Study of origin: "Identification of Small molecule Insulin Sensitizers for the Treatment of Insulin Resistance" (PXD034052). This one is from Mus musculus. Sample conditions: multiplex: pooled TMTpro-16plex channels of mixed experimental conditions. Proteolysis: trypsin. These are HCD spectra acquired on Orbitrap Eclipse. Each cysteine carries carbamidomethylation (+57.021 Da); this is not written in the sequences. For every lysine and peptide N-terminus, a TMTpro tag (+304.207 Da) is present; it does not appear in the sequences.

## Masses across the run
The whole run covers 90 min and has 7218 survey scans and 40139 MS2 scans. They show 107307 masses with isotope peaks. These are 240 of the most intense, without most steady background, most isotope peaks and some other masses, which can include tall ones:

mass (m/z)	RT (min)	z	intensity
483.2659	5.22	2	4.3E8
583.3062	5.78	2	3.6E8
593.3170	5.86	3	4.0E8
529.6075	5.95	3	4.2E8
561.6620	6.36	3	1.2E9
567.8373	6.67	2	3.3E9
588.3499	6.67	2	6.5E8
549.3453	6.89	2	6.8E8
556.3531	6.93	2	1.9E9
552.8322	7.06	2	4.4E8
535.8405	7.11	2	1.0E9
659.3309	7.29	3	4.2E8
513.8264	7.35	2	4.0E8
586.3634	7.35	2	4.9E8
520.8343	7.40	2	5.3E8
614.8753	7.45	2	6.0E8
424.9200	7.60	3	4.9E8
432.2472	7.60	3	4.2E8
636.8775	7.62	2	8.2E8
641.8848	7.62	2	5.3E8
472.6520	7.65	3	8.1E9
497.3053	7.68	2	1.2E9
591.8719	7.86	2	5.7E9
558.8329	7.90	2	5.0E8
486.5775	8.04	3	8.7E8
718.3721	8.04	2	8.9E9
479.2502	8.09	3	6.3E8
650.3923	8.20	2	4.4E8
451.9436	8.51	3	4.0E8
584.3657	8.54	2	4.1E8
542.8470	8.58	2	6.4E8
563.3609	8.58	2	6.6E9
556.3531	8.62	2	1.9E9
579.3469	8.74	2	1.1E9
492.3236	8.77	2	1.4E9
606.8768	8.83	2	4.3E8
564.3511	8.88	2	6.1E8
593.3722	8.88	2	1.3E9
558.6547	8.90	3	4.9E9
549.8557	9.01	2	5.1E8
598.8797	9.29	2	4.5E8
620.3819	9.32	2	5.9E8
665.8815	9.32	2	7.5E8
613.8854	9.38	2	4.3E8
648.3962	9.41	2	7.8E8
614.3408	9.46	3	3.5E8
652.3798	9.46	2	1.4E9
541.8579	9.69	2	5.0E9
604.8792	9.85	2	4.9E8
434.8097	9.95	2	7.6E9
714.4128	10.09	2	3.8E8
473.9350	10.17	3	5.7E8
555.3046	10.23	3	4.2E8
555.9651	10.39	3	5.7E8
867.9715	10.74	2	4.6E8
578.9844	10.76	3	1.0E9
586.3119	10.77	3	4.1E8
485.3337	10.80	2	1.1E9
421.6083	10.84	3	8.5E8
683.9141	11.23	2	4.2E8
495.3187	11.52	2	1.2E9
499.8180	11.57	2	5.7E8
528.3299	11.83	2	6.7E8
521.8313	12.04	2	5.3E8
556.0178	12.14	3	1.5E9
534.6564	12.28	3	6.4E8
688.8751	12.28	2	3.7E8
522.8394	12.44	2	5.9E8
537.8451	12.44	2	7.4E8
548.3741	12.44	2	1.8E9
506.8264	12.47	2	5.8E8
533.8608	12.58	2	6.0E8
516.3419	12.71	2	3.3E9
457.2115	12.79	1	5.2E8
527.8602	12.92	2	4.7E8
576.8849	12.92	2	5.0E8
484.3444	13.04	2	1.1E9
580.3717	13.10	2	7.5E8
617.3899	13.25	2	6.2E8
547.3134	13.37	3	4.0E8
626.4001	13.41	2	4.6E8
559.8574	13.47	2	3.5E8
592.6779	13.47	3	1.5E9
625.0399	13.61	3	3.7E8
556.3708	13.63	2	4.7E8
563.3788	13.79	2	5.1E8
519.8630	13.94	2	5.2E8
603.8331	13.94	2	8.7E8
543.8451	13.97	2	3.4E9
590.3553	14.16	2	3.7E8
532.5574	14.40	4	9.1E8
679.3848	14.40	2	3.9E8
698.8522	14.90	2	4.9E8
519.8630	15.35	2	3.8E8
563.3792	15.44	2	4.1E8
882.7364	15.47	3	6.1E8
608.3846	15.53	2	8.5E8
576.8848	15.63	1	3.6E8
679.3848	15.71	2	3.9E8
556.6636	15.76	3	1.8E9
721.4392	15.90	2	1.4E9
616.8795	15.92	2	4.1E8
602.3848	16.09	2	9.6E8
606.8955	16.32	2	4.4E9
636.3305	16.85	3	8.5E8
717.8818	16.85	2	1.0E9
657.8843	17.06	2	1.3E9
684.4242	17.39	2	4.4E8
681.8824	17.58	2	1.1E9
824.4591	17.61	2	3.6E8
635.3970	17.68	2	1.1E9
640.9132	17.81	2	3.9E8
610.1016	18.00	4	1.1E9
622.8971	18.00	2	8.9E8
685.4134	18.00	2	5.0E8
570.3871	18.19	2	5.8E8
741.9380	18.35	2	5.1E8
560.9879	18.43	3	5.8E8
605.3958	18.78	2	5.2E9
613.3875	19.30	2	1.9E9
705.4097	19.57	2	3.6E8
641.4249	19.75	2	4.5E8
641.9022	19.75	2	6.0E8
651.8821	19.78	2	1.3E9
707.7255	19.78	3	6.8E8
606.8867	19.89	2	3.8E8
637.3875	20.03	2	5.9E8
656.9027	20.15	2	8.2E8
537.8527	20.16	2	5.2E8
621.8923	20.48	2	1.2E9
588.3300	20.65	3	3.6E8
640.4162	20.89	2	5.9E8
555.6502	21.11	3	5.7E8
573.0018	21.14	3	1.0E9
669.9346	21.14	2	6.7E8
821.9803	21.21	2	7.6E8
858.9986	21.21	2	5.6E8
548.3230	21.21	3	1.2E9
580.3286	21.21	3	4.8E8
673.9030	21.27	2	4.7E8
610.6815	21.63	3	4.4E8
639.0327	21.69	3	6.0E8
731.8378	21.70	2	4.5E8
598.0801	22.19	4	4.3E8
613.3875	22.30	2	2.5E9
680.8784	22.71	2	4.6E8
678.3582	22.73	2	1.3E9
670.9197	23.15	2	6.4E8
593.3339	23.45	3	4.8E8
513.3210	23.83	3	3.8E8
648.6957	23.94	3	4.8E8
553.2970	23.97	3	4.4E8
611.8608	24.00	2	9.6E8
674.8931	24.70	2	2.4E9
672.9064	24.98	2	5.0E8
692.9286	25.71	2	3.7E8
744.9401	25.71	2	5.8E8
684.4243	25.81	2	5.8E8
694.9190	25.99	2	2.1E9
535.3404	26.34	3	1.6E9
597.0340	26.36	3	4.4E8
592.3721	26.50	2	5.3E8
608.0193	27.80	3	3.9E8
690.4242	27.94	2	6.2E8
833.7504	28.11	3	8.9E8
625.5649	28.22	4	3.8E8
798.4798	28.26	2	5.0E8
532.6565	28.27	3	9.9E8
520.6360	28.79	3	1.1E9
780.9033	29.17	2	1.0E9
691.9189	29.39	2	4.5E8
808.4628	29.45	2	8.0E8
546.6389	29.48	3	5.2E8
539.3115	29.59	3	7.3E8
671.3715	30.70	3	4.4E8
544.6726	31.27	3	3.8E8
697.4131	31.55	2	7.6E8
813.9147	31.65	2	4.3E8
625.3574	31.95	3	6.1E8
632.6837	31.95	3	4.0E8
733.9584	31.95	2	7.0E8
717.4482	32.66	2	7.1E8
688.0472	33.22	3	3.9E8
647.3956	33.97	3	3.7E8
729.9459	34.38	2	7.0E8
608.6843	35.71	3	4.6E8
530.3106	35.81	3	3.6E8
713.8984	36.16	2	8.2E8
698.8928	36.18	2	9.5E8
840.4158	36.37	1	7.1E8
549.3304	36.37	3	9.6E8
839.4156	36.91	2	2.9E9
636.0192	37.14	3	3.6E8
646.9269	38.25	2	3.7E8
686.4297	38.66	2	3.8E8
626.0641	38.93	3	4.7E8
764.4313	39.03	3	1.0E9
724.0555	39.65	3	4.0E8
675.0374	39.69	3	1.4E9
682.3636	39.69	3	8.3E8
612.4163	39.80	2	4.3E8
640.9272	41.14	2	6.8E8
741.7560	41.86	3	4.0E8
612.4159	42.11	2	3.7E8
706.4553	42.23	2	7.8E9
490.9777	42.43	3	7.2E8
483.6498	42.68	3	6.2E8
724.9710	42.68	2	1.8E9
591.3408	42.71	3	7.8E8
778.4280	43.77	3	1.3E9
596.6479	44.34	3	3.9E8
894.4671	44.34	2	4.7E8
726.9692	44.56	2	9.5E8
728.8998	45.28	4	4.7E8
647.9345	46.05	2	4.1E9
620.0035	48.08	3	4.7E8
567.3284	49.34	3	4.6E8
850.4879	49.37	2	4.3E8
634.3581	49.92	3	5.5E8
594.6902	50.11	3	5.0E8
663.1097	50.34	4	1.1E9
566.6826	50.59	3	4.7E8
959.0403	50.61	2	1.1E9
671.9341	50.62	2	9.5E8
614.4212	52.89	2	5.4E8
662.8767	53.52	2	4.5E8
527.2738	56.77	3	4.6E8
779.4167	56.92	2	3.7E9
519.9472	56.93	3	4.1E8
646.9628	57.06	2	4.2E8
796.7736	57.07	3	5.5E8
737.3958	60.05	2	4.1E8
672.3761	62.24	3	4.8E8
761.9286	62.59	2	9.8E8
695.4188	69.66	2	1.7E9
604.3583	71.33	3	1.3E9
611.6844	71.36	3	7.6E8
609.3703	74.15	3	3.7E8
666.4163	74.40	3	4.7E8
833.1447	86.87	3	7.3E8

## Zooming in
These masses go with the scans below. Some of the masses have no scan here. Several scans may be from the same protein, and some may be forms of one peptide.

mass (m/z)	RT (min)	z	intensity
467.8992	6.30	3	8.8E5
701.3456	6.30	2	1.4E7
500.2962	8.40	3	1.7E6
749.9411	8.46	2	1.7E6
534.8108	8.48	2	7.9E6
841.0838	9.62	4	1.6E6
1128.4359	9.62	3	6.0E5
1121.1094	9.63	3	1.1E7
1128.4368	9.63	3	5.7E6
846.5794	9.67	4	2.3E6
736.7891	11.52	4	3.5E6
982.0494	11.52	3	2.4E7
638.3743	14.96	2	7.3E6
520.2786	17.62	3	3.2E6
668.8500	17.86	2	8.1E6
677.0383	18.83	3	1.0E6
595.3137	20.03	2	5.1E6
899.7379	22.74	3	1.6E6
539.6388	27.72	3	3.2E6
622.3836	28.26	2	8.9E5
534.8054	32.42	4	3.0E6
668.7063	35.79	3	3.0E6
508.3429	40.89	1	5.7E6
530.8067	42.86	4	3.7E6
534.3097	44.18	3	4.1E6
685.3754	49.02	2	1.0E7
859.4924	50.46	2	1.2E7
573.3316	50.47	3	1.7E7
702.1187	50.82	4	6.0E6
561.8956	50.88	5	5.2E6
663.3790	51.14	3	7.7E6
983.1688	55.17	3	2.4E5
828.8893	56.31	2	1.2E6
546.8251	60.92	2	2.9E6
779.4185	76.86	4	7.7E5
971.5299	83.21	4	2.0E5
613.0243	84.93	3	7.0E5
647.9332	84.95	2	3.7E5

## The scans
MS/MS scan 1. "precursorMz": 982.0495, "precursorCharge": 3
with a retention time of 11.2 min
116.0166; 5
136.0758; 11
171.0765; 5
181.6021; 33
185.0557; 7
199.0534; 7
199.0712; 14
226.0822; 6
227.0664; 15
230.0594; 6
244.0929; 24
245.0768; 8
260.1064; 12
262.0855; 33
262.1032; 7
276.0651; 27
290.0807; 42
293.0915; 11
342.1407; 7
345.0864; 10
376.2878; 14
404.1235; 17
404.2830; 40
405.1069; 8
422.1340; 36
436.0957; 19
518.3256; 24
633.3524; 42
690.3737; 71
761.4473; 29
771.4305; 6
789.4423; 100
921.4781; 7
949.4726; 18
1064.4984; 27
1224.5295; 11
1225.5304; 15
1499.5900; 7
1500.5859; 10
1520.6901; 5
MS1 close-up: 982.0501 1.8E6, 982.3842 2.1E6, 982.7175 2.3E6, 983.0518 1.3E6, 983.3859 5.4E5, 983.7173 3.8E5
Explained peaks:
ion	m/z
imm. Y	136.08
y2-18	244.09
y2-17	245.08
VC internal	260.11
CE-28 internal	262.09
y2	262.10
CD internal	276.07
CE internal	290.08
a1	376.29
y3-18	404.12
b1	404.28
y3-17	405.11
y3	422.13
CDC internal	436.10
b2	518.33
b3	633.35
b4	690.37
a5	761.45
b5-18	771.43
b5	789.44
a6	921.48
b6	949.47
b7	1064.50
b8	1224.53
b8 M+1	1225.53
b10	1499.59
b10 M+1	1500.59
Interpretation: VNDGVCDCCDGTDEYNSGTVCEN - very high, 99%
Source protein: Glucosidase 2 subunit beta (Prkcsh, O08795)

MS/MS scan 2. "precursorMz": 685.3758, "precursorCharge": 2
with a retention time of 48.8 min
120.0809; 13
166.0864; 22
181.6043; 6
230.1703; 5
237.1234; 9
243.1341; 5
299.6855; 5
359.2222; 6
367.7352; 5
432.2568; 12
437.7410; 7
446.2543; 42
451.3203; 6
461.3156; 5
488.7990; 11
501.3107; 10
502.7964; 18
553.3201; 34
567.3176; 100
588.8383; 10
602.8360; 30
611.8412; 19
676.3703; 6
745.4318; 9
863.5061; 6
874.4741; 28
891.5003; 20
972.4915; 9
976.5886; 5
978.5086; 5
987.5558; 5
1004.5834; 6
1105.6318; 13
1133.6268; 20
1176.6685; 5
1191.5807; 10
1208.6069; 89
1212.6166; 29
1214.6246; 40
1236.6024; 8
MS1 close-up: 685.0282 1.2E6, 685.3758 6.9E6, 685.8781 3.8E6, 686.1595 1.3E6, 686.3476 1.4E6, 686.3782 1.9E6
Explained peaks:
ion	m/z
imm. F	120.08
y1	166.09
y2	237.12
EL internal	243.13
b5-17^2	437.74
b5^2	446.25
b1	461.32
b2-17	501.31
b6^2	502.80
b7^2	567.32
b8^2	602.84
parent-18^2	676.37
b4-17	745.43
a5	863.51
b5-17	874.47
b5	891.50
a6	976.59
b6-17	987.56
b6	1004.58
a7	1105.63
b7	1133.63
Interpretation: RGPFELEAF - very high, 99%
Source protein: Heat shock protein 105 kDa (Hsph1, Q61699)

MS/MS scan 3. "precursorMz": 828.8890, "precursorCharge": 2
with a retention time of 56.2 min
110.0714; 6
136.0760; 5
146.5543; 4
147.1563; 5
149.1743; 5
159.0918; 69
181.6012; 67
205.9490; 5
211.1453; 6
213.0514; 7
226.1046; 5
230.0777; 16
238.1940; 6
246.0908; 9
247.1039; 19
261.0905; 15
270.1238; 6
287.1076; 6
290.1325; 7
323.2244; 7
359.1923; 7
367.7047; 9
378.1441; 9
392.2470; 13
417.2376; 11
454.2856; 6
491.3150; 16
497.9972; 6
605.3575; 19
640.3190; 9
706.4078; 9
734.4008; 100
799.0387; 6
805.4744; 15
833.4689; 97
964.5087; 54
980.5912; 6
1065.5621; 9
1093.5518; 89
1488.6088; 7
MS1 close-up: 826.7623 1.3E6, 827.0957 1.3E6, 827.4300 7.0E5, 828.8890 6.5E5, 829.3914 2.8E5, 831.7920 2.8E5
Explained peaks:
ion	m/z
imm. W	159.09
y2-17	230.08
MN internal	246.09
y2	247.10
ME internal	261.09
y3	378.14
b1	392.25
b2	491.32
b3	605.36
a4	706.41
b4	734.40
a5	805.47
b5	833.47
b6	964.51
a7	1065.56
b7	1093.55
Interpretation: SVNEVMEWMNN - very high, 99%
Source protein: Heat shock protein 105 kDa (Hsph1, Q61699)

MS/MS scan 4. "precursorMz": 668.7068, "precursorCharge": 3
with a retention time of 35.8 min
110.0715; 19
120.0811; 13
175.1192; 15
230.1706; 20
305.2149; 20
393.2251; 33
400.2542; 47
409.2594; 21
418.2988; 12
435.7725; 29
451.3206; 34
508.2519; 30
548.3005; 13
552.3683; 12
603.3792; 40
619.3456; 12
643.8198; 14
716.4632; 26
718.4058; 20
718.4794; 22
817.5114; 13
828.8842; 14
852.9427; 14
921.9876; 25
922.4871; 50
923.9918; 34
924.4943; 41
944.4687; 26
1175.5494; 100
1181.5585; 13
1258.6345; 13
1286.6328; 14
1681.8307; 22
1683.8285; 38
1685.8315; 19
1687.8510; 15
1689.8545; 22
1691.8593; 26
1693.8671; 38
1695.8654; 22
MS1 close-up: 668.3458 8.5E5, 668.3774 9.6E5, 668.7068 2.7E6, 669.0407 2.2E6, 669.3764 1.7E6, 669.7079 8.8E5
Explained peaks: nothing assigned
Interpretation: unassigned

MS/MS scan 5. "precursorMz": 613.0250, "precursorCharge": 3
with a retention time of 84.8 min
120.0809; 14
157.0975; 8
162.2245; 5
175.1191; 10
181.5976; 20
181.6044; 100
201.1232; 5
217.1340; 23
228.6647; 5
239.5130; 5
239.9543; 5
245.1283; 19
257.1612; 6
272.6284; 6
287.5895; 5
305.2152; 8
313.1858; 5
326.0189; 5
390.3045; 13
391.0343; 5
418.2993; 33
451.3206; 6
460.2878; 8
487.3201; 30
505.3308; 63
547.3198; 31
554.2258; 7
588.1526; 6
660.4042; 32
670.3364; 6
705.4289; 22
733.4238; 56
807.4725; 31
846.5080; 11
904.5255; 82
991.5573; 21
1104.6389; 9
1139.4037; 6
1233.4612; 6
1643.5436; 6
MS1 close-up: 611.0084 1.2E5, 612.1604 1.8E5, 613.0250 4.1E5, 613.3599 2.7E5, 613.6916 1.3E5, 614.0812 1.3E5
Explained peaks:
ion	m/z
imm. F	120.08
y1	175.12
LS internal	201.12
PF-28 internal	217.13
PF internal	245.13
y2-17	257.16
cleaved tag	305.22
a1	390.30
b1	418.30
y4	460.29
b2-18	487.32
b2	505.33
y5	547.32
y6	660.40
a4	705.43
b4	733.42
y7	807.47
b5	846.51
y8	904.53
y9	991.56
y10	1104.64
Interpretation: ISPMLSPFISSVVR - very high, 99%
Source protein: BRISC and BRCA1-A complex member 2 (Babam2, Q8K3W0)

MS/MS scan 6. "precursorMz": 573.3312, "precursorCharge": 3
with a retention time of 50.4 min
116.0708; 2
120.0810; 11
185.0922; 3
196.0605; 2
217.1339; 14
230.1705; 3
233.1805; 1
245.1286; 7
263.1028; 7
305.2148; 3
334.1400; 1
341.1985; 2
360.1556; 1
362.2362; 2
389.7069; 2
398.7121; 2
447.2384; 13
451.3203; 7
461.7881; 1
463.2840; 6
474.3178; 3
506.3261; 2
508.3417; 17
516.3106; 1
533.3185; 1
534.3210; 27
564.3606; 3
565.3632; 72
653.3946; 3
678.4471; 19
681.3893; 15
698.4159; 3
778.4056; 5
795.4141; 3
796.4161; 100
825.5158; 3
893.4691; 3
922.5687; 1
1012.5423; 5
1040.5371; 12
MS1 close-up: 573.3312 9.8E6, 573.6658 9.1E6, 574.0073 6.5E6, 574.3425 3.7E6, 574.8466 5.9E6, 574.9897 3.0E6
Explained peaks:
ion	m/z
imm. F	120.08
PF-28 internal	217.13
PF internal	245.13
FD internal	263.10
cleaved tag	305.21
AFD internal	334.14
FDP internal	360.16
b1	362.24
y1	451.32
y6^2	461.79
b2	463.28
a3	506.33
y2	508.34
b3-18	516.31
b3	534.32
y3	565.36
a4	653.39
y4	678.45
b4	681.39
b5-18	778.41
b5	796.42
y5	825.52
b6	893.47
y6	922.57
a7	1012.54
b7	1040.54
Interpretation: GTAFDPFLGGK - very high, 99%
Source protein: Heat shock protein 105 kDa (Hsph1, Q61699)

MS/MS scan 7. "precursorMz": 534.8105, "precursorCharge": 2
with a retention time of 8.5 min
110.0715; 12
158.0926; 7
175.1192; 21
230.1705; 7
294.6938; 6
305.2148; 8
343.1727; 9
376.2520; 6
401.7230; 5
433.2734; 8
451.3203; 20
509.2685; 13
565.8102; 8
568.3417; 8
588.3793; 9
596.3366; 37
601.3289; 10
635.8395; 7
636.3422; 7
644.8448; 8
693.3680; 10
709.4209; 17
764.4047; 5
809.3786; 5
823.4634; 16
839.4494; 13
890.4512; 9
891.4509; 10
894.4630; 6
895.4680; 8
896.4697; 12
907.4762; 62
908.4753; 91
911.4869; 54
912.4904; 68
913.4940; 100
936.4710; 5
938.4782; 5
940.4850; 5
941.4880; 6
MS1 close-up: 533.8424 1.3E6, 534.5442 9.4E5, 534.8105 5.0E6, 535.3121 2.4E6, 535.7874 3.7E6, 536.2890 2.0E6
Explained peaks:
ion	m/z
y1-17	158.09
y1	175.12
cleaved tag	305.21
y3-17	343.17
b1	376.25
b2	433.27
a3	568.34
b3	596.34
y5	636.34
y6	693.37
b4	709.42
b5	823.46
Interpretation: AGYLNAR - very high, 99%
Source protein: DCC-interacting protein 13-alpha (Appl1, Q8K3H0)

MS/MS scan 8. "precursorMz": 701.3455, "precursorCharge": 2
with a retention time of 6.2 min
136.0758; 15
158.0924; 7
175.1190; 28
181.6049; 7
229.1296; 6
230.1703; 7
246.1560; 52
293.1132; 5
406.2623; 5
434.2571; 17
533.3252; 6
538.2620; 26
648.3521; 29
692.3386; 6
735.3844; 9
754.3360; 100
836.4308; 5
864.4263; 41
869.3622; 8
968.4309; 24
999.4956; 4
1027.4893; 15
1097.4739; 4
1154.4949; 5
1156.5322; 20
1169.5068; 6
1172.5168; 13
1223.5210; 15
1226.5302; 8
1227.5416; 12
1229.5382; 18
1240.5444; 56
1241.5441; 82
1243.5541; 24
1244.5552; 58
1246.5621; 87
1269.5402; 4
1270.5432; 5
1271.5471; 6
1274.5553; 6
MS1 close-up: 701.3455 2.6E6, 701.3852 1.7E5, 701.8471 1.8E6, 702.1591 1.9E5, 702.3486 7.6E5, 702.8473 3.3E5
Explained peaks:
ion	m/z
imm. Y	136.08
y1-17	158.09
y1	175.12
y2-17	229.13
y2	246.16
EY internal	293.11
a1	406.26
b1	434.26
b2	533.33
y4	538.26
b3	648.35
parent-18^2	692.34
b4	735.38
y6	754.34
a5	836.43
b5	864.43
y7	869.36
y8	968.43
a6	999.50
b6	1027.49
b7	1156.53
Interpretation: EVDSEYEAR - very high, 99%
Source protein: ADP-ribosylation factor GTPase-activating protein 2 (Arfgap2, Q99K28)

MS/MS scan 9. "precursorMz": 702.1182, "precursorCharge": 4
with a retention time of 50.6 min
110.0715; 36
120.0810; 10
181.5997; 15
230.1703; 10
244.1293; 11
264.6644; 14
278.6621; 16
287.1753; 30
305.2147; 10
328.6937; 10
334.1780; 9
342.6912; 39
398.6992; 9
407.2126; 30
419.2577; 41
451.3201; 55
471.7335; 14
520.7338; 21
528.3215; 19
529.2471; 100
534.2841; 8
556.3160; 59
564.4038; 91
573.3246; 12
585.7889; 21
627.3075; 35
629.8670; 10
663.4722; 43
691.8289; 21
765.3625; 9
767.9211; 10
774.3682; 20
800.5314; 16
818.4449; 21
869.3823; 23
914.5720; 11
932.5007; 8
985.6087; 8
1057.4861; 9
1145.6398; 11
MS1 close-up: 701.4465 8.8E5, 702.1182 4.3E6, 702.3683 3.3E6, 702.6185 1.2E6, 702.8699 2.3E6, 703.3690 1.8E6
Explained peaks:
ion	m/z
imm. H	110.07
imm. F	120.08
b2^2	278.66
cleaved tag	305.21
b3-17^2	334.18
b3^2	342.69
b4-17^2	398.70
b4^2	407.21
b1	419.26
y1	451.32
b5^2	471.73
b6-17^2	520.73
a2	528.32
b6^2	529.25
b2	556.32
y2	564.40
y7^2	573.32
b7^2	585.79
b8-18^2	627.31
y8^2	629.87
y3	663.47
b9-18^2	691.83
b10-18^2	765.36
y10^2	767.92
b10^2	774.37
y4	800.53
y11^2	818.44
y5	914.57
y13^2	932.50
y6	985.61
b6	1057.49
y7	1145.64
Interpretation: NHQEEDLTEFLCANHVLK - very high, 99%
Source protein: Protein canopy homolog 3 (Cnpy3, Q9DAU1)

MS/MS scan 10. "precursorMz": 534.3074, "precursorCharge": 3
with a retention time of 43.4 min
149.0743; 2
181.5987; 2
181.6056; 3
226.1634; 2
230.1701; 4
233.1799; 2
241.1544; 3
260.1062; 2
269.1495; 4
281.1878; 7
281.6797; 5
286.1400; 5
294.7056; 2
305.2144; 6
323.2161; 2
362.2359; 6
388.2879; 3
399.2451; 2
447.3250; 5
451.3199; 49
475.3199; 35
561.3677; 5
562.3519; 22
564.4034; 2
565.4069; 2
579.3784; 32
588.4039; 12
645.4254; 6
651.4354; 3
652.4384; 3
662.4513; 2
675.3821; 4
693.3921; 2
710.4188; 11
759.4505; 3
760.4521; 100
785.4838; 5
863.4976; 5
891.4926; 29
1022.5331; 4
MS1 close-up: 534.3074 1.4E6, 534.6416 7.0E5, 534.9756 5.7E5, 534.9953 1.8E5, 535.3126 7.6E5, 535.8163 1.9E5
Explained peaks:
ion	m/z
y1^2	226.16
MQ internal	260.11
y2-17^2	281.68
IGD internal	286.14
cleaved tag	305.21
b1	362.24
a2	447.33
y1	451.32
b2	475.32
y2-18	561.37
y2-17	562.35
y2	579.38
b3	588.40
b4	645.43
y3-17	693.39
y3	710.42
b5	760.45
a6	863.50
b6	891.49
b7	1022.53
Interpretation: GIIGDMMQK - very high, 99%
Source protein: CUE domain-containing protein 2 (Cuedc2, Q9CXX9)

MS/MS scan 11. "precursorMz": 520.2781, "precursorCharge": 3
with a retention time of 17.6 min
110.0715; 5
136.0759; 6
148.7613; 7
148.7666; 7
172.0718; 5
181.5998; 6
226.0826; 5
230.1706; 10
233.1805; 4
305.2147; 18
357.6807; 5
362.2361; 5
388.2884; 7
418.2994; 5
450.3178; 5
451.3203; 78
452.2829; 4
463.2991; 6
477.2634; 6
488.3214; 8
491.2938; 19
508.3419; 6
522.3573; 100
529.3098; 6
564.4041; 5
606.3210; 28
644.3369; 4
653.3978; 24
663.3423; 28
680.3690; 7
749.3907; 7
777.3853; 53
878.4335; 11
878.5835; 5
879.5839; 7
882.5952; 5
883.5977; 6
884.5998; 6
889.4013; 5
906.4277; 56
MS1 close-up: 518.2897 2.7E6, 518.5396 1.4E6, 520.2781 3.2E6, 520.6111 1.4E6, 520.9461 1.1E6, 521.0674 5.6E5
Explained peaks:
ion	m/z
GN internal	172.07
cleaved tag	305.21
y1	451.32
a1	463.30
b1	491.29
y2	522.36
b2	606.32
y3	653.40
b3	663.34
a4	749.39
b4	777.39
a5	878.43
b5-17	889.40
b5	906.43
Interpretation: WDGNEMAK - very high, 99%
Source protein: BRISC and BRCA1-A complex member 2 (Babam2, Q8K3W0)

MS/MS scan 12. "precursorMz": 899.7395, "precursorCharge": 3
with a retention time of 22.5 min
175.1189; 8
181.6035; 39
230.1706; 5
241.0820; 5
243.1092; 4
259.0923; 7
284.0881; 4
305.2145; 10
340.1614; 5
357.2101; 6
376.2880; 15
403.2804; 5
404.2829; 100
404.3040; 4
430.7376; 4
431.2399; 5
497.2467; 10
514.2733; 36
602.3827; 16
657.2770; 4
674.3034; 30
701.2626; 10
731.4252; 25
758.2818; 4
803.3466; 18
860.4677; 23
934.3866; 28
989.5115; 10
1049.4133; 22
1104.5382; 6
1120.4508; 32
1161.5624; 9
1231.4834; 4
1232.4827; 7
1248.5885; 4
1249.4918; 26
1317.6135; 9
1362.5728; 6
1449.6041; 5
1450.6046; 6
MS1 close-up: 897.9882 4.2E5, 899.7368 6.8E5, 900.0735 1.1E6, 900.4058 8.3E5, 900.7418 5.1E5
Explained peaks:
ion	m/z
y1	175.12
EE-18 internal	241.08
NQ internal	243.11
EE internal	259.09
cleaved tag	305.21
PNQ internal	340.16
a1	376.29
b1	404.28
y4-17	497.25
y4	514.27
b3	602.38
y5-17	657.28
y5	674.30
PTEEED internal	701.26
b4	731.43
y6	803.35
b5	860.47
y7	934.39
b6	989.51
y8	1049.41
b7	1104.54
y9	1120.45
b8	1161.56
y10-18	1231.48
b9	1248.59
y10	1249.49
b10-18	1317.61
y11	1362.57
y12	1449.60
y12 M+1	1450.60
Interpretation: VPTEEEDGSSLEADMECPNQR - very high, 99%
Source protein: Heat shock protein 105 kDa (Hsph1, Q61699)

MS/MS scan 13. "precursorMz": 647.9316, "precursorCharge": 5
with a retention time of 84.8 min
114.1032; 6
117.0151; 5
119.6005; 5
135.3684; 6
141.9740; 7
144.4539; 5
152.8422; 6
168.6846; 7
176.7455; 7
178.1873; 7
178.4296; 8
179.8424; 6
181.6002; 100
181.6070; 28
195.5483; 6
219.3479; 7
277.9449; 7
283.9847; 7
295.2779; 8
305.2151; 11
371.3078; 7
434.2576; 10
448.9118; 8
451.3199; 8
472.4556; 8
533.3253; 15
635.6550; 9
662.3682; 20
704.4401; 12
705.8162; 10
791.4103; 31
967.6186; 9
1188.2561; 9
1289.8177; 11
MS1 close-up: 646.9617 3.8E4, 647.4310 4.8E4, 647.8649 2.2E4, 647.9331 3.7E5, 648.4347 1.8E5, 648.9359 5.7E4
Explained peaks: nothing assigned
Interpretation: no peptide assigned

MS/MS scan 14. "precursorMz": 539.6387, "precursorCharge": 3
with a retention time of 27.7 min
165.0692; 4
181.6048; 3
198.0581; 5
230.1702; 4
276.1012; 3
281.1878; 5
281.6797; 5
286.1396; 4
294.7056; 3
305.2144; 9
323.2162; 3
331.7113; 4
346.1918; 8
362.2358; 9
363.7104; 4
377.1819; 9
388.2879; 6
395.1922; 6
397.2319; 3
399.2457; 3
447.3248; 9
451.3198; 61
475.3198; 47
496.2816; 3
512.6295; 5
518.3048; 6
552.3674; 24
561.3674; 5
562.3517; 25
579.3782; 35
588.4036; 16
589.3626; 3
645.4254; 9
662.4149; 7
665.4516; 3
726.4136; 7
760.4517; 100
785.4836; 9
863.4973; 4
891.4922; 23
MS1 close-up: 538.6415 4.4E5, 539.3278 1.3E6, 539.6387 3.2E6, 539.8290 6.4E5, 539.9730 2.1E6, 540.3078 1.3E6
Against scan 10, this peptide measures about 15.99 Da heavier. The peaks in common include that scan's b1, b2, b3, b4, b5, b6, y1 and y2. Moved by the same mass: that scan's y3 to 726.41.
Explained peaks:
ion	m/z
M[+15.9949]Q internal	276.10
y2-17^2	281.68
IGD internal	286.14
cleaved tag	305.21
y3-64^2	331.71
b1	362.24
y3^2	363.71
a2	447.32
y1	451.32
b2	475.32
parent-64^3	518.30
y2-18	561.37
y2-17	562.35
y2	579.38
b3	588.40
b4	645.43
y3-64	662.41
y3	726.41
b5	760.45
a6	863.50
b6	891.49
Interpretation: GIIGDMM[+15.9949]QK - very high, 99%
Source protein: CUE domain-containing protein 2 (Cuedc2, Q9CXX9)

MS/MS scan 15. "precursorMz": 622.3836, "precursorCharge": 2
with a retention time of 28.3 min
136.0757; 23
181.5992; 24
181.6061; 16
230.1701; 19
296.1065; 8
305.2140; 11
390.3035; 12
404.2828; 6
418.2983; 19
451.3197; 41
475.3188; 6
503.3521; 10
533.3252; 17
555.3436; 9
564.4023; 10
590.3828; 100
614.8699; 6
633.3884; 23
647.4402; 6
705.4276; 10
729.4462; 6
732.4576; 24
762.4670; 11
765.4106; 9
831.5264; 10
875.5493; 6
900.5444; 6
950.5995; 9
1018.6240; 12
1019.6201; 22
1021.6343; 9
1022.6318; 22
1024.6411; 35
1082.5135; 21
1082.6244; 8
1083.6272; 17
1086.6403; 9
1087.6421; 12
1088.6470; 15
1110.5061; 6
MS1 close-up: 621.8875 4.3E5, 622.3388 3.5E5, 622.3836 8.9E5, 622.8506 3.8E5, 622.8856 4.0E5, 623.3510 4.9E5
Explained peaks: nothing assigned
Interpretation: no peptide assigned

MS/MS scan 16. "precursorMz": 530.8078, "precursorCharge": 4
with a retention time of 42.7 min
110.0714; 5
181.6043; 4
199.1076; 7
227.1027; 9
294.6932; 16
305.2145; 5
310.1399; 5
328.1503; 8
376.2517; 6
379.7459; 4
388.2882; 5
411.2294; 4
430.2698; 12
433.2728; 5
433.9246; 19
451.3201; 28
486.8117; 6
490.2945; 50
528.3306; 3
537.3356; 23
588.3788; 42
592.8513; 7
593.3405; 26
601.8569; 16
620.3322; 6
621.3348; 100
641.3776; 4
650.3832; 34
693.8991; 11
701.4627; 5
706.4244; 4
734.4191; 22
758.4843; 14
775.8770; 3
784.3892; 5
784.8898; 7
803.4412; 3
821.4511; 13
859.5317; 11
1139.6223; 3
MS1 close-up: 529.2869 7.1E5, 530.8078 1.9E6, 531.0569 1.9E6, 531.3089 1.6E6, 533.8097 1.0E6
Explained peaks:
ion	m/z
imm. H	110.07
PE-28 internal	199.11
PE internal	227.10
y2^2	294.69
cleaved tag	305.21
PET-18 internal	310.14
PET internal	328.15
b1	376.25
y4^2	379.75
y5^2	430.27
b2	433.27
y9^3	433.92
y1	451.32
y6^2	486.81
b3	490.29
y7-18^2	528.33
y7^2	537.34
y2	588.38
y8-18^2	592.85
y8-17^2	593.34
y8^2	601.86
b4	621.33
y9-18^2	641.38
y9^2	650.38
y10^2	693.90
y3	701.46
a5	706.42
b5	734.42
y4	758.48
b6-18	803.44
b6	821.45
y5	859.53
Interpretation: AGGMLSPETLTGIHK - very high, 99%
Source protein: Interferon gamma inducible protein 47 (Ifi47, Q99M59)

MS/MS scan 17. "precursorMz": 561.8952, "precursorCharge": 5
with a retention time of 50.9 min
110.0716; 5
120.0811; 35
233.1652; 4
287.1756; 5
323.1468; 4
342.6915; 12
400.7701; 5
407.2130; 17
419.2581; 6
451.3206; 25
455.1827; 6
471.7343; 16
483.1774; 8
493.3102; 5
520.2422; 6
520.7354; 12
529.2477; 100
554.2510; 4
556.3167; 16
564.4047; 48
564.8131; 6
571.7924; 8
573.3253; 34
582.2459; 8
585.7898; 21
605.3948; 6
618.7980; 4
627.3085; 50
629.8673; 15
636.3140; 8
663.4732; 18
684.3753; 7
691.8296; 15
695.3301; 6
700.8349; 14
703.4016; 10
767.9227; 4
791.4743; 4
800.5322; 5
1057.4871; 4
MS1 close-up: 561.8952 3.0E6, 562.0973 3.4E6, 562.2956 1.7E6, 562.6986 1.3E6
Same neutral mass as scan 9, at another charge and at about the same time. Recurring here: scan 9's b7^2, y1, y2, y3, y4, y7^2, y8^2 and y10^2.
Explained peaks:
ion	m/z
imm. H	110.07
imm. F	120.08
ANH internal	323.15
b3^2	342.69
y4^2	400.77
b4^2	407.21
b1	419.26
y1	451.32
b5^2	471.73
CANH internal	483.18
y6^2	493.31
b6-18^2	520.24
b6-17^2	520.74
b6^2	529.25
b2	556.32
y2	564.40
y7-17^2	564.81
y7^2	573.33
b7^2	585.79
b8-18^2	627.31
y8^2	629.87
b8^2	636.31
y3	663.47
b3	684.38
b9-18^2	691.83
b9^2	700.83
y9^2	703.40
y10^2	767.92
y4	800.53
b6	1057.49
Interpretation: NHQEEDLTEFLCANHVLK - very high, 99%
Source protein: Protein canopy homolog 3 (Cnpy3, Q9DAU1)

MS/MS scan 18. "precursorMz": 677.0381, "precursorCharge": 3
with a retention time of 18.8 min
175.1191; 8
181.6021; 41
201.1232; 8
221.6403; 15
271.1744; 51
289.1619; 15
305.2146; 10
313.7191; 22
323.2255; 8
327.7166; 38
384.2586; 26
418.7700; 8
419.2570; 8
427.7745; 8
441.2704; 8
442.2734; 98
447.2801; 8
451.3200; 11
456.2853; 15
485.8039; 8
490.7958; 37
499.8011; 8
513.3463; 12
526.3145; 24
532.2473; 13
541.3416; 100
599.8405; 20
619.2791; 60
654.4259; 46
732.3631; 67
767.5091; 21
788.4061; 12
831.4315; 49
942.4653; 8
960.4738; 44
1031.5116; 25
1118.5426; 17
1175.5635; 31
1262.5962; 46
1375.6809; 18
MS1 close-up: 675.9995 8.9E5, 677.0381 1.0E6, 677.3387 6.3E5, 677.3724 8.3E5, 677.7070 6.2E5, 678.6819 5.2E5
Explained peaks:
ion	m/z
y1	175.12
LS internal	201.12
b1^2	221.64
b2^2	271.17
y3	289.16
cleaved tag	305.21
b3^2	327.72
b4^2	384.26
b5-18^2	418.77
b5^2	427.77
b1	442.27
b6-18^2	447.28
b6^2	456.29
b7-18^2	490.80
b7^2	499.80
a2	513.35
b8-18^2	526.31
y5	532.25
b2	541.34
b9^2	599.84
y6	619.28
b3	654.43
y7	732.36
b4	767.51
y8	831.43
y9-18	942.47
y9	960.47
y10	1031.51
y11	1118.54
y12	1175.56
y13	1262.60
y14	1375.68
Interpretation: HVILSGSAEVISNEGGR - very high, 99%
Source protein: Inactive tyrosine-protein kinase PEAK1 (Peak1, Q69Z38)

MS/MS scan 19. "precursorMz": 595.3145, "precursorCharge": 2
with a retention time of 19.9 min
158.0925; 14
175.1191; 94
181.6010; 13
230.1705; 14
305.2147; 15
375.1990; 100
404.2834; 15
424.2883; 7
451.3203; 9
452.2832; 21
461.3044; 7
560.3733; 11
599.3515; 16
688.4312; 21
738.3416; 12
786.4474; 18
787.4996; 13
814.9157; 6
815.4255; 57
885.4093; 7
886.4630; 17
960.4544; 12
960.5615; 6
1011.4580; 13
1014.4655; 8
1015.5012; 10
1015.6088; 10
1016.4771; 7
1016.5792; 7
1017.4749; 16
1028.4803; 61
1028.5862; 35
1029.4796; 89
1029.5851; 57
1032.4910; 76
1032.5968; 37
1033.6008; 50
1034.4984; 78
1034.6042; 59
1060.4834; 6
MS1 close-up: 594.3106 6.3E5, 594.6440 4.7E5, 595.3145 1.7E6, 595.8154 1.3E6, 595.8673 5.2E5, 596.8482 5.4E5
Explained peaks:
ion	m/z
y1-17	158.09
y1	175.12
cleaved tag	305.21
y3	375.20
a1	424.29
b1	452.28
b2	599.35
y6	738.34
b4	815.43
b5	886.46
b6	1015.50
Interpretation: FFTDAER - very high, 98%
Source protein: Heat shock protein 105 kDa (Hsph1, Q61699) (or a close relative)

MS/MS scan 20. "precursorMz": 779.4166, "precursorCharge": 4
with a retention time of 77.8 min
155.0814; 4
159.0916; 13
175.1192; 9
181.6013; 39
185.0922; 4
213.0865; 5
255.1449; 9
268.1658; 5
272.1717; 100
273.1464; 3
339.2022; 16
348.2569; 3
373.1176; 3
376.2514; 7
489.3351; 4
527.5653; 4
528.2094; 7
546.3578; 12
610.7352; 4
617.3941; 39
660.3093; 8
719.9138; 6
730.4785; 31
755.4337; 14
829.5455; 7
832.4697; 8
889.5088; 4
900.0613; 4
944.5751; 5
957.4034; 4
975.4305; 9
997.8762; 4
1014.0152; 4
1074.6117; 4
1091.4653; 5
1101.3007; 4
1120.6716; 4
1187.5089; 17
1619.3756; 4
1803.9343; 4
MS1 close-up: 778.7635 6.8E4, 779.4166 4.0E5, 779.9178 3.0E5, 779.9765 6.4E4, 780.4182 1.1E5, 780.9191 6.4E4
Explained peaks: nothing assigned
Interpretation: no peptide assigned

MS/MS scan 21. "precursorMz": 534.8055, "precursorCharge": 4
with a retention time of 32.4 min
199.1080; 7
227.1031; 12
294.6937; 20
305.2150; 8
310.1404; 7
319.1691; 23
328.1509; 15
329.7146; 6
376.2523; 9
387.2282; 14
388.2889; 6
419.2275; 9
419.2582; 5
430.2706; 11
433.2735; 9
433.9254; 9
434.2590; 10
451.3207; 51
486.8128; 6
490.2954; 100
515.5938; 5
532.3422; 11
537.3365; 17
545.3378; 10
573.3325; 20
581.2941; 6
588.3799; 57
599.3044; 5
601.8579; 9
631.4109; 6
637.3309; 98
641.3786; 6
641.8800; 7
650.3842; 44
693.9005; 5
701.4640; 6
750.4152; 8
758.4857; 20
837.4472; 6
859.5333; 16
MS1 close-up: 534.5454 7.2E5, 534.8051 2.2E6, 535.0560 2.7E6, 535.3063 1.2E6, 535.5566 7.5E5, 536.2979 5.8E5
Relative to scan 16, the neutral mass is about 15.99 Da heavier. The peaks in common include scan 16's y5, y5^2, y6^2, y7^2, y8^2, y9^2, y9^3 and y10^2. Moved by the same mass: that scan's b4 to 637.33, b5 to 750.42, b6 to 837.45.
Explained peaks:
ion	m/z
PE-28 internal	199.11
PE internal	227.10
y2^2	294.69
cleaved tag	305.22
PET-18 internal	310.14
PET internal	328.15
b1	376.25
y5^2	430.27
b2	433.27
y9^3	433.93
y9^3 M+1	434.26
y1	451.32
y6^2	486.81
b3	490.30
y7^2	537.34
b4-64	573.33
y2	588.38
PETLTG internal	599.30
y8^2	601.86
b4	637.33
y9-18^2	641.38
y9-18^2 M+1	641.88
y9^2	650.38
y10^2	693.90
y3	701.46
b5	750.42
y4	758.49
b6	837.45
y5	859.53
Interpretation: AGGM[+15.9949]LSPETLTGIHK - very high, 99%
Source protein: Interferon gamma inducible protein 47 (Ifi47, Q99M59)

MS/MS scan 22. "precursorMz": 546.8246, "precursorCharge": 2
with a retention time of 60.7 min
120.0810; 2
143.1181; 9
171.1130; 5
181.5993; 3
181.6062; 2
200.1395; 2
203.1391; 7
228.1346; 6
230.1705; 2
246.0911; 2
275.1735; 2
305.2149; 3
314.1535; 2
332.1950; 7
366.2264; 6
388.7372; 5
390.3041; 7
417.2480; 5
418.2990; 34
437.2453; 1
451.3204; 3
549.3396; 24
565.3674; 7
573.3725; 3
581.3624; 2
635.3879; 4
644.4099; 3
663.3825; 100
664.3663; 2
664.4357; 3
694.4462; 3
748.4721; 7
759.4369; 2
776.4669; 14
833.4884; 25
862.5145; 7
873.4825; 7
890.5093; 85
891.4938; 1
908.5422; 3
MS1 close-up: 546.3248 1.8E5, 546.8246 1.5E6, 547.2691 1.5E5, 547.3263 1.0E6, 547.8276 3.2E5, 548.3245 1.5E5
Explained peaks: nothing assigned
Interpretation: unknown

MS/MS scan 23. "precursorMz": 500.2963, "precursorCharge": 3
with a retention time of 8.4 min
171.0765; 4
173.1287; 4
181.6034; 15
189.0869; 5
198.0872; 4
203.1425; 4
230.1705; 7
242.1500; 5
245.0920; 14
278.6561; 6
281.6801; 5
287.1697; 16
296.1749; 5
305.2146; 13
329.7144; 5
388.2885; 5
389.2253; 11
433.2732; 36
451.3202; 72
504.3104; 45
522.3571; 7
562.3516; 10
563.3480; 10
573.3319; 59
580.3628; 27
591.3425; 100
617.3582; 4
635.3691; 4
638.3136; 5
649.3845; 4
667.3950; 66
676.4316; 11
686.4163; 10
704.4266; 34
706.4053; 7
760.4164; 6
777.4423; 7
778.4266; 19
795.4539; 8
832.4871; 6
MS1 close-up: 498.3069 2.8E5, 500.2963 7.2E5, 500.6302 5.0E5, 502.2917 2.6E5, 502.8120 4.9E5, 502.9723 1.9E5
Explained peaks:
ion	m/z
LQ internal	242.15
y2-18^2	281.68
cleaved tag	305.21
y4-18^2	389.23
b1	433.27
y1	451.32
b2	504.31
y2-18	562.35
a3	563.35
b3-18	573.33
y2	580.36
b3	591.34
y3-18	649.38
y3	667.40
a4	676.43
b4-18	686.42
b4	704.43
y4-18	777.44
y4-17	778.43
y4	795.45
b5	832.49
Interpretation: QASLQSEK - very high, 99%
Source protein: Melanoma inhibitory activity protein 2 (Mia2, Q91ZV0)

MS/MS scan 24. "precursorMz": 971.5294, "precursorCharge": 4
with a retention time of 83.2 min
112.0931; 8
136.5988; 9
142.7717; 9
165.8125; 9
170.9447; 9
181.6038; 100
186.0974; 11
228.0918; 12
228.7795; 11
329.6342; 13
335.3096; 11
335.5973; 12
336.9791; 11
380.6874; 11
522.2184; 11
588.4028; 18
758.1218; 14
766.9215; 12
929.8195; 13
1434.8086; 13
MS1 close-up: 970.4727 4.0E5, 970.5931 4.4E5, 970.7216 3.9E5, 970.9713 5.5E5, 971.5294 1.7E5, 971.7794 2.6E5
Explained peaks: nothing assigned
Interpretation: not identified

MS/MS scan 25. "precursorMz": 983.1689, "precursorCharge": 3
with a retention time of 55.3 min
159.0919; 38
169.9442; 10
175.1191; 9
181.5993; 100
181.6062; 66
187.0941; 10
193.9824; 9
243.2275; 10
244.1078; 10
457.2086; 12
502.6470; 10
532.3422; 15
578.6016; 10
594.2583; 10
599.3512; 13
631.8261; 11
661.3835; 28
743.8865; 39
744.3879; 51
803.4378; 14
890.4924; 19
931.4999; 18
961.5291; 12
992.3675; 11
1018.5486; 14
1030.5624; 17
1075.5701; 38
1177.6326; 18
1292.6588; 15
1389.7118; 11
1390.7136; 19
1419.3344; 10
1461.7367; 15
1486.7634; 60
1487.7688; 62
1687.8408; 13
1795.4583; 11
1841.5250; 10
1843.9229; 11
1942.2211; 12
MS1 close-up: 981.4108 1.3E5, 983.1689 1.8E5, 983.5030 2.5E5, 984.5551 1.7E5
Explained peaks:
ion	m/z
imm. W	159.09
y1	175.12
GW internal	244.11
PPDF internal	457.21
b2	532.34
b3	661.38
y13^2	743.89
y13^2 M+1	744.39
y7	803.44
b5	890.49
y8	931.50
b6	961.53
b7	1018.55
y9	1030.56
b8	1075.57
y10	1177.63
y11	1292.66
y12	1389.71
y12 M+1	1390.71
b11	1461.74
y13	1486.76
y13 M+1	1487.77
Interpretation: NLETQAGGWAEPPDFVQNSVQLSR - very high, 99%
Source protein: Ras GTPase-activating-like protein IQGAP1 (Iqgap1, Q9JKF1)

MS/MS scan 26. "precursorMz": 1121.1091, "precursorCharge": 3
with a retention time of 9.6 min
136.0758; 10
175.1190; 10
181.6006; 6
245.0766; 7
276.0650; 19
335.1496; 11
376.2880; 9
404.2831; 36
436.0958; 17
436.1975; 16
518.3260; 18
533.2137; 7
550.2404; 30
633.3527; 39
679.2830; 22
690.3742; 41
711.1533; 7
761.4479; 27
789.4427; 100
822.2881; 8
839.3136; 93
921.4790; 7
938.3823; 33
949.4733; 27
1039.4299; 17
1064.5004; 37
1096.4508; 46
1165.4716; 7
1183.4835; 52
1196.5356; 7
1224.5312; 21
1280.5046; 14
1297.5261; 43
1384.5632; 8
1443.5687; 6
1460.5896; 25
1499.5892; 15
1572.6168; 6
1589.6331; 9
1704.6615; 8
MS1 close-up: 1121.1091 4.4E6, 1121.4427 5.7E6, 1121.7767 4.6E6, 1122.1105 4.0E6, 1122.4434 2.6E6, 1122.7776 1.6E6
Relative to scan 1, this peptide measures about 417.18 Da heavier. Shared peaks include scan 1's b2, b3, b4, b5, b6, b7, b8 and b10. Moved by the same mass: scan 1's y2 to 679.28 (y5 here), y3 to 839.31 (y6 here).
Explained peaks:
ion	m/z
imm. Y	136.08
y1	175.12
DE internal	245.08
CD internal	276.07
y2	335.15
a1	376.29
b1	404.28
CDC internal	436.10
y3	436.20
b2	518.33
y4-17	533.21
y4	550.24
b3	633.35
y5	679.28
b4	690.37
a5	761.45
b5	789.44
y6-17	822.29
y6	839.31
a6	921.48
y7	938.38
b6	949.47
y8	1039.43
b7	1064.50
y9	1096.45
y10-18	1165.47
y10	1183.48
a8	1196.54
b8	1224.53
y11-17	1280.50
y11	1297.53
b9	1384.56
y12-17	1443.57
y12	1460.59
b10	1499.59
y13-17	1572.62
y13	1589.63
y14	1704.66
Interpretation: VNDGVCDCCDGTDEYNSGTVCENTCR - very high, 99%
Source protein: Glucosidase 2 subunit beta (Prkcsh, O08795)

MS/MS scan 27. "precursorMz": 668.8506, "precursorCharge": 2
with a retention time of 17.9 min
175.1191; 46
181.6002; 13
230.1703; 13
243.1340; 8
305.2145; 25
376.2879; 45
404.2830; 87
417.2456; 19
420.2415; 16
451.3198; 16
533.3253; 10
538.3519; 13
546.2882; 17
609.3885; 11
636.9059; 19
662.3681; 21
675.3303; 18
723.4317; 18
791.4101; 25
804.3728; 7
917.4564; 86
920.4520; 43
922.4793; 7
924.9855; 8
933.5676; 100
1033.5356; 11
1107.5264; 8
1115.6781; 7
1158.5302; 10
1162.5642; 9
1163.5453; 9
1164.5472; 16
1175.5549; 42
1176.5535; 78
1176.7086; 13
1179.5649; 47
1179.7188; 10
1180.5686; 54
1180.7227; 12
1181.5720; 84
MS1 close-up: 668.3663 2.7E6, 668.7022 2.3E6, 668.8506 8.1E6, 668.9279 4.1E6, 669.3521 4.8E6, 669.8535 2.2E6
Explained peaks:
ion	m/z
y1	175.12
cleaved tag	305.21
y3	417.25
b1	420.24
b2	533.33
y4	546.29
b3	662.37
y5	675.33
b4	791.41
y6	804.37
y7	917.46
b5	920.45
b6	1033.54
Interpretation: DLEEELER - very high, 99%
Source protein: Melanoma inhibitory activity protein 2 (Mia2, Q91ZV0)

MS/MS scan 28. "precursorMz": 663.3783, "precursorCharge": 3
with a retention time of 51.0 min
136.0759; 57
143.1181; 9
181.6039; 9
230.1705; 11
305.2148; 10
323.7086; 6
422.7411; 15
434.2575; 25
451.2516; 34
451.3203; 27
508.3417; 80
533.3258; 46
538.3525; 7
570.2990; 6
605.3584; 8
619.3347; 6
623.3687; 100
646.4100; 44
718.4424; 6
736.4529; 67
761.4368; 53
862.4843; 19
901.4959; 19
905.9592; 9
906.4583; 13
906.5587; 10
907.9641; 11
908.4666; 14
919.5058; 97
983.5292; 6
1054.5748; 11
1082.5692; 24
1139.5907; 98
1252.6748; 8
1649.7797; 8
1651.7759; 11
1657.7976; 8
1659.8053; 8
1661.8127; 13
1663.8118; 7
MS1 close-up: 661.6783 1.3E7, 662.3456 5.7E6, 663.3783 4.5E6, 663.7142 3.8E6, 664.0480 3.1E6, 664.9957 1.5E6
Explained peaks:
ion	m/z
imm. Y	136.08
cleaved tag	305.21
b1	434.26
y1	451.32
y2	508.34
b2	533.33
y3-18	605.36
y3	623.37
b3	646.41
y4-18	718.44
y4	736.45
b4	761.44
b5	862.48
b6-18	901.50
y6	906.56
b6	919.51
a7	1054.57
b7	1082.57
b8	1139.59
b9	1252.67
Interpretation: EVIDTGYGILDGK - very high, 99%
Source protein: Protein canopy homolog 3 (Cnpy3, Q9DAU1)

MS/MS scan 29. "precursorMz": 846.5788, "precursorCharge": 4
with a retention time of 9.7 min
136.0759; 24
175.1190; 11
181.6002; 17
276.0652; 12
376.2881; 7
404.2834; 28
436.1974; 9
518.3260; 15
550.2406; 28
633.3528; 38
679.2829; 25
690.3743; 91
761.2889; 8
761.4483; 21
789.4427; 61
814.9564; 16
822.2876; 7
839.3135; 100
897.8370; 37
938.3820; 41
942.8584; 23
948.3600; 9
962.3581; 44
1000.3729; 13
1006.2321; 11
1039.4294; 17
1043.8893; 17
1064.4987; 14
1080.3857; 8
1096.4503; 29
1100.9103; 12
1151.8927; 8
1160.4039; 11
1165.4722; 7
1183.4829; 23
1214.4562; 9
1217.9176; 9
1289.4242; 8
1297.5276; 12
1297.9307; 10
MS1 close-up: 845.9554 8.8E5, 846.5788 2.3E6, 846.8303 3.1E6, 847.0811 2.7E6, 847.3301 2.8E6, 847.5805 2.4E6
Compared with scan 26, the neutral mass is about 21.98 Da heavier. Shared peaks include scan 26's y4, y5, y6, y7, y8, y9, y10 and y11.
Explained peaks:
ion	m/z
imm. Y	136.08
y1	175.12
CD internal	276.07
a1	376.29
b1	404.28
y3	436.20
b2	518.33
y4	550.24
b3	633.35
y5	679.28
b4	690.37
a5	761.45
b5	789.44
y6-17	822.29
y6	839.31
y7	938.38
y16^2	942.86
y17^2	1000.37
y8	1039.43
b7	1064.50
y18^2	1080.39
y9	1096.45
y19-17^2	1151.89
y19^2	1160.40
y10-18	1165.47
y10	1183.48
y20^2	1217.92
y21-17^2	1289.42
y11	1297.53
y21^2	1297.93
Interpretation: VNDGVCDCCDGTDEYNSGTVCENTCR plus a sodium ion in place of a proton (+21.982 Da), site not determined - high, 90%
Source protein: Glucosidase 2 subunit beta (Prkcsh, O08795)

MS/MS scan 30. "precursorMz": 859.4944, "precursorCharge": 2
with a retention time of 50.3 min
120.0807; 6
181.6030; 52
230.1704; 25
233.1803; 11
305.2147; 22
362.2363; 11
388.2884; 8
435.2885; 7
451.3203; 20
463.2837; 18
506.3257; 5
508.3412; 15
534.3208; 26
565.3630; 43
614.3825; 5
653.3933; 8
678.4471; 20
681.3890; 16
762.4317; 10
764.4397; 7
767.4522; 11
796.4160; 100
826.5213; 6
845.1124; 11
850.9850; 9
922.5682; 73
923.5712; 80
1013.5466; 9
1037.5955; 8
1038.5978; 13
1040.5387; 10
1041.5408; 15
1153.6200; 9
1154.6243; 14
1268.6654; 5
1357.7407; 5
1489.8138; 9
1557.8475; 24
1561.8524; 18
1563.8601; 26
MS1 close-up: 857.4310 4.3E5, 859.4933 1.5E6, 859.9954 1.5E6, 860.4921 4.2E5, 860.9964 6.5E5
Same neutral mass as scan 6, at another charge and at about the same time. The peaks in common include scan 6's b4, b5, b7, y1, y2, y3, y4 and y6.
Explained peaks:
ion	m/z
imm. F	120.08
cleaved tag	305.21
b1	362.24
a2	435.29
y1	451.32
b2	463.28
a3	506.33
y2	508.34
b3	534.32
y3	565.36
a4	653.39
y4	678.45
b4	681.39
b5	796.42
parent-17^2	850.99
y6	922.57
y6 M+1	923.57
y7	1037.60
b7	1040.54
b8	1153.62
Interpretation: GTAFDPFLGGK - very high, 99%
Source protein: Heat shock protein 105 kDa (Hsph1, Q61699)

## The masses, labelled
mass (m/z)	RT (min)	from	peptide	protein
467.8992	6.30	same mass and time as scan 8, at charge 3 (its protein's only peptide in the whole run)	EVDSEYEAR	Arfgap2 (rests on one peptide)
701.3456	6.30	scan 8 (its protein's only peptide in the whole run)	EVDSEYEAR	Arfgap2 (rests on one peptide)
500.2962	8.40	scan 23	QASLQSEK	Mia2
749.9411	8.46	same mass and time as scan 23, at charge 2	QASLQSEK	Mia2
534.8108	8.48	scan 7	AGYLNAR	Appl1
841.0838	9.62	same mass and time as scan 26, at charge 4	VNDGVCDCCDGTDEYNSGTVCENTCR	Prkcsh
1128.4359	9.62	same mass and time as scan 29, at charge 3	VNDGVCDCCDGTDEYNSGTVCENTCR and a sodium ion in place of a proton (+21.982 Da), position not fixed by the fragments	Prkcsh
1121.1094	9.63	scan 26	VNDGVCDCCDGTDEYNSGTVCENTCR	Prkcsh
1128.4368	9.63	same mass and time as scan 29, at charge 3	VNDGVCDCCDGTDEYNSGTVCENTCR plus a sodium ion in place of a proton (+21.982 Da), site not determined	Prkcsh
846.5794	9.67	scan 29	VNDGVCDCCDGTDEYNSGTVCENTCR plus a sodium ion in place of a proton (+21.982 Da), site not determined	Prkcsh
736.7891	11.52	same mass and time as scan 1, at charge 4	VNDGVCDCCDGTDEYNSGTVCEN	Prkcsh
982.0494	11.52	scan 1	VNDGVCDCCDGTDEYNSGTVCEN	Prkcsh
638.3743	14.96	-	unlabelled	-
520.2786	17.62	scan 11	WDGNEMAK	Babam2
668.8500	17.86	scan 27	DLEEELER	Mia2
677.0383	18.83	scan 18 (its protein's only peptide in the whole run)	HVILSGSAEVISNEGGR	Peak1 (rests on one peptide)
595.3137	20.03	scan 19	FFTDAER	Hsph1 (or a close relative)
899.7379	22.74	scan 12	VPTEEEDGSSLEADMECPNQR	Hsph1
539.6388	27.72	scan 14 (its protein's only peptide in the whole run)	GIIGDMM[+15.9949]QK	Cuedc2 (rests on one peptide)
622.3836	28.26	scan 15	unlabelled	-
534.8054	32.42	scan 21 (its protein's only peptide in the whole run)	AGGM[+15.9949]LSPETLTGIHK	Ifi47 (rests on one peptide)
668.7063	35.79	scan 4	unlabelled	-
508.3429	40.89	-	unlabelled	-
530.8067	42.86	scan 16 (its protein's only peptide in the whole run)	AGGMLSPETLTGIHK	Ifi47 (rests on one peptide)
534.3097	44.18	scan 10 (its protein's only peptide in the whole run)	GIIGDMMQK	Cuedc2 (rests on one peptide)
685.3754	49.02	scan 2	RGPFELEAF	Hsph1
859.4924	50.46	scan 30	GTAFDPFLGGK	Hsph1
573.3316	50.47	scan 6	GTAFDPFLGGK	Hsph1
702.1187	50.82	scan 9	NHQEEDLTEFLCANHVLK	Cnpy3
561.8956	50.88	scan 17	NHQEEDLTEFLCANHVLK	Cnpy3
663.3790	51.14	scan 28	EVIDTGYGILDGK	Cnpy3
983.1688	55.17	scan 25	NLETQAGGWAEPPDFVQNSVQLSR	Iqgap1
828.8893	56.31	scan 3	SVNEVMEWMNN	Hsph1
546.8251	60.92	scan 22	unlabelled	-
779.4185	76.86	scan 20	unlabelled	-
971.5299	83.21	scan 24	unlabelled	-
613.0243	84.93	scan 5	ISPMLSPFISSVVR	Babam2
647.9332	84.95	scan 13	unlabelled	-

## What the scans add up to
- Scans 1, 26 and 29: 2 peptides of Glucosidase 2 subunit beta (Prkcsh, O08795). These scans cover residues 92-117 of its 521 residues.
- Scans 2, 3, 6, 12, 19 and 30: 5 peptides of Heat shock protein 105 kDa (Hsph1, Q61699). These scans cover residues 147-153, 224-234, 437-445, 501-521 and 755-765 of its 858 residues. 1 of the peptides could also come from a close relative.
- Scans 5 and 11: 2 peptides of BRISC and BRCA1-A complex member 2 (Babam2, Q8K3W0). These scans cover residues 10-23 and 353-360 of its 383 residues.
- Scans 9, 17 and 28: 2 peptides of Protein canopy homolog 3 (Cnpy3, Q9DAU1). These scans cover residues 71-83 and 183-200 of its 276 residues.
- Scans 23 and 27: 2 peptides of Melanoma inhibitory activity protein 2 (Mia2, Q91ZV0). These scans cover residues 956-963 and 1032-1039 of its 1396 residues.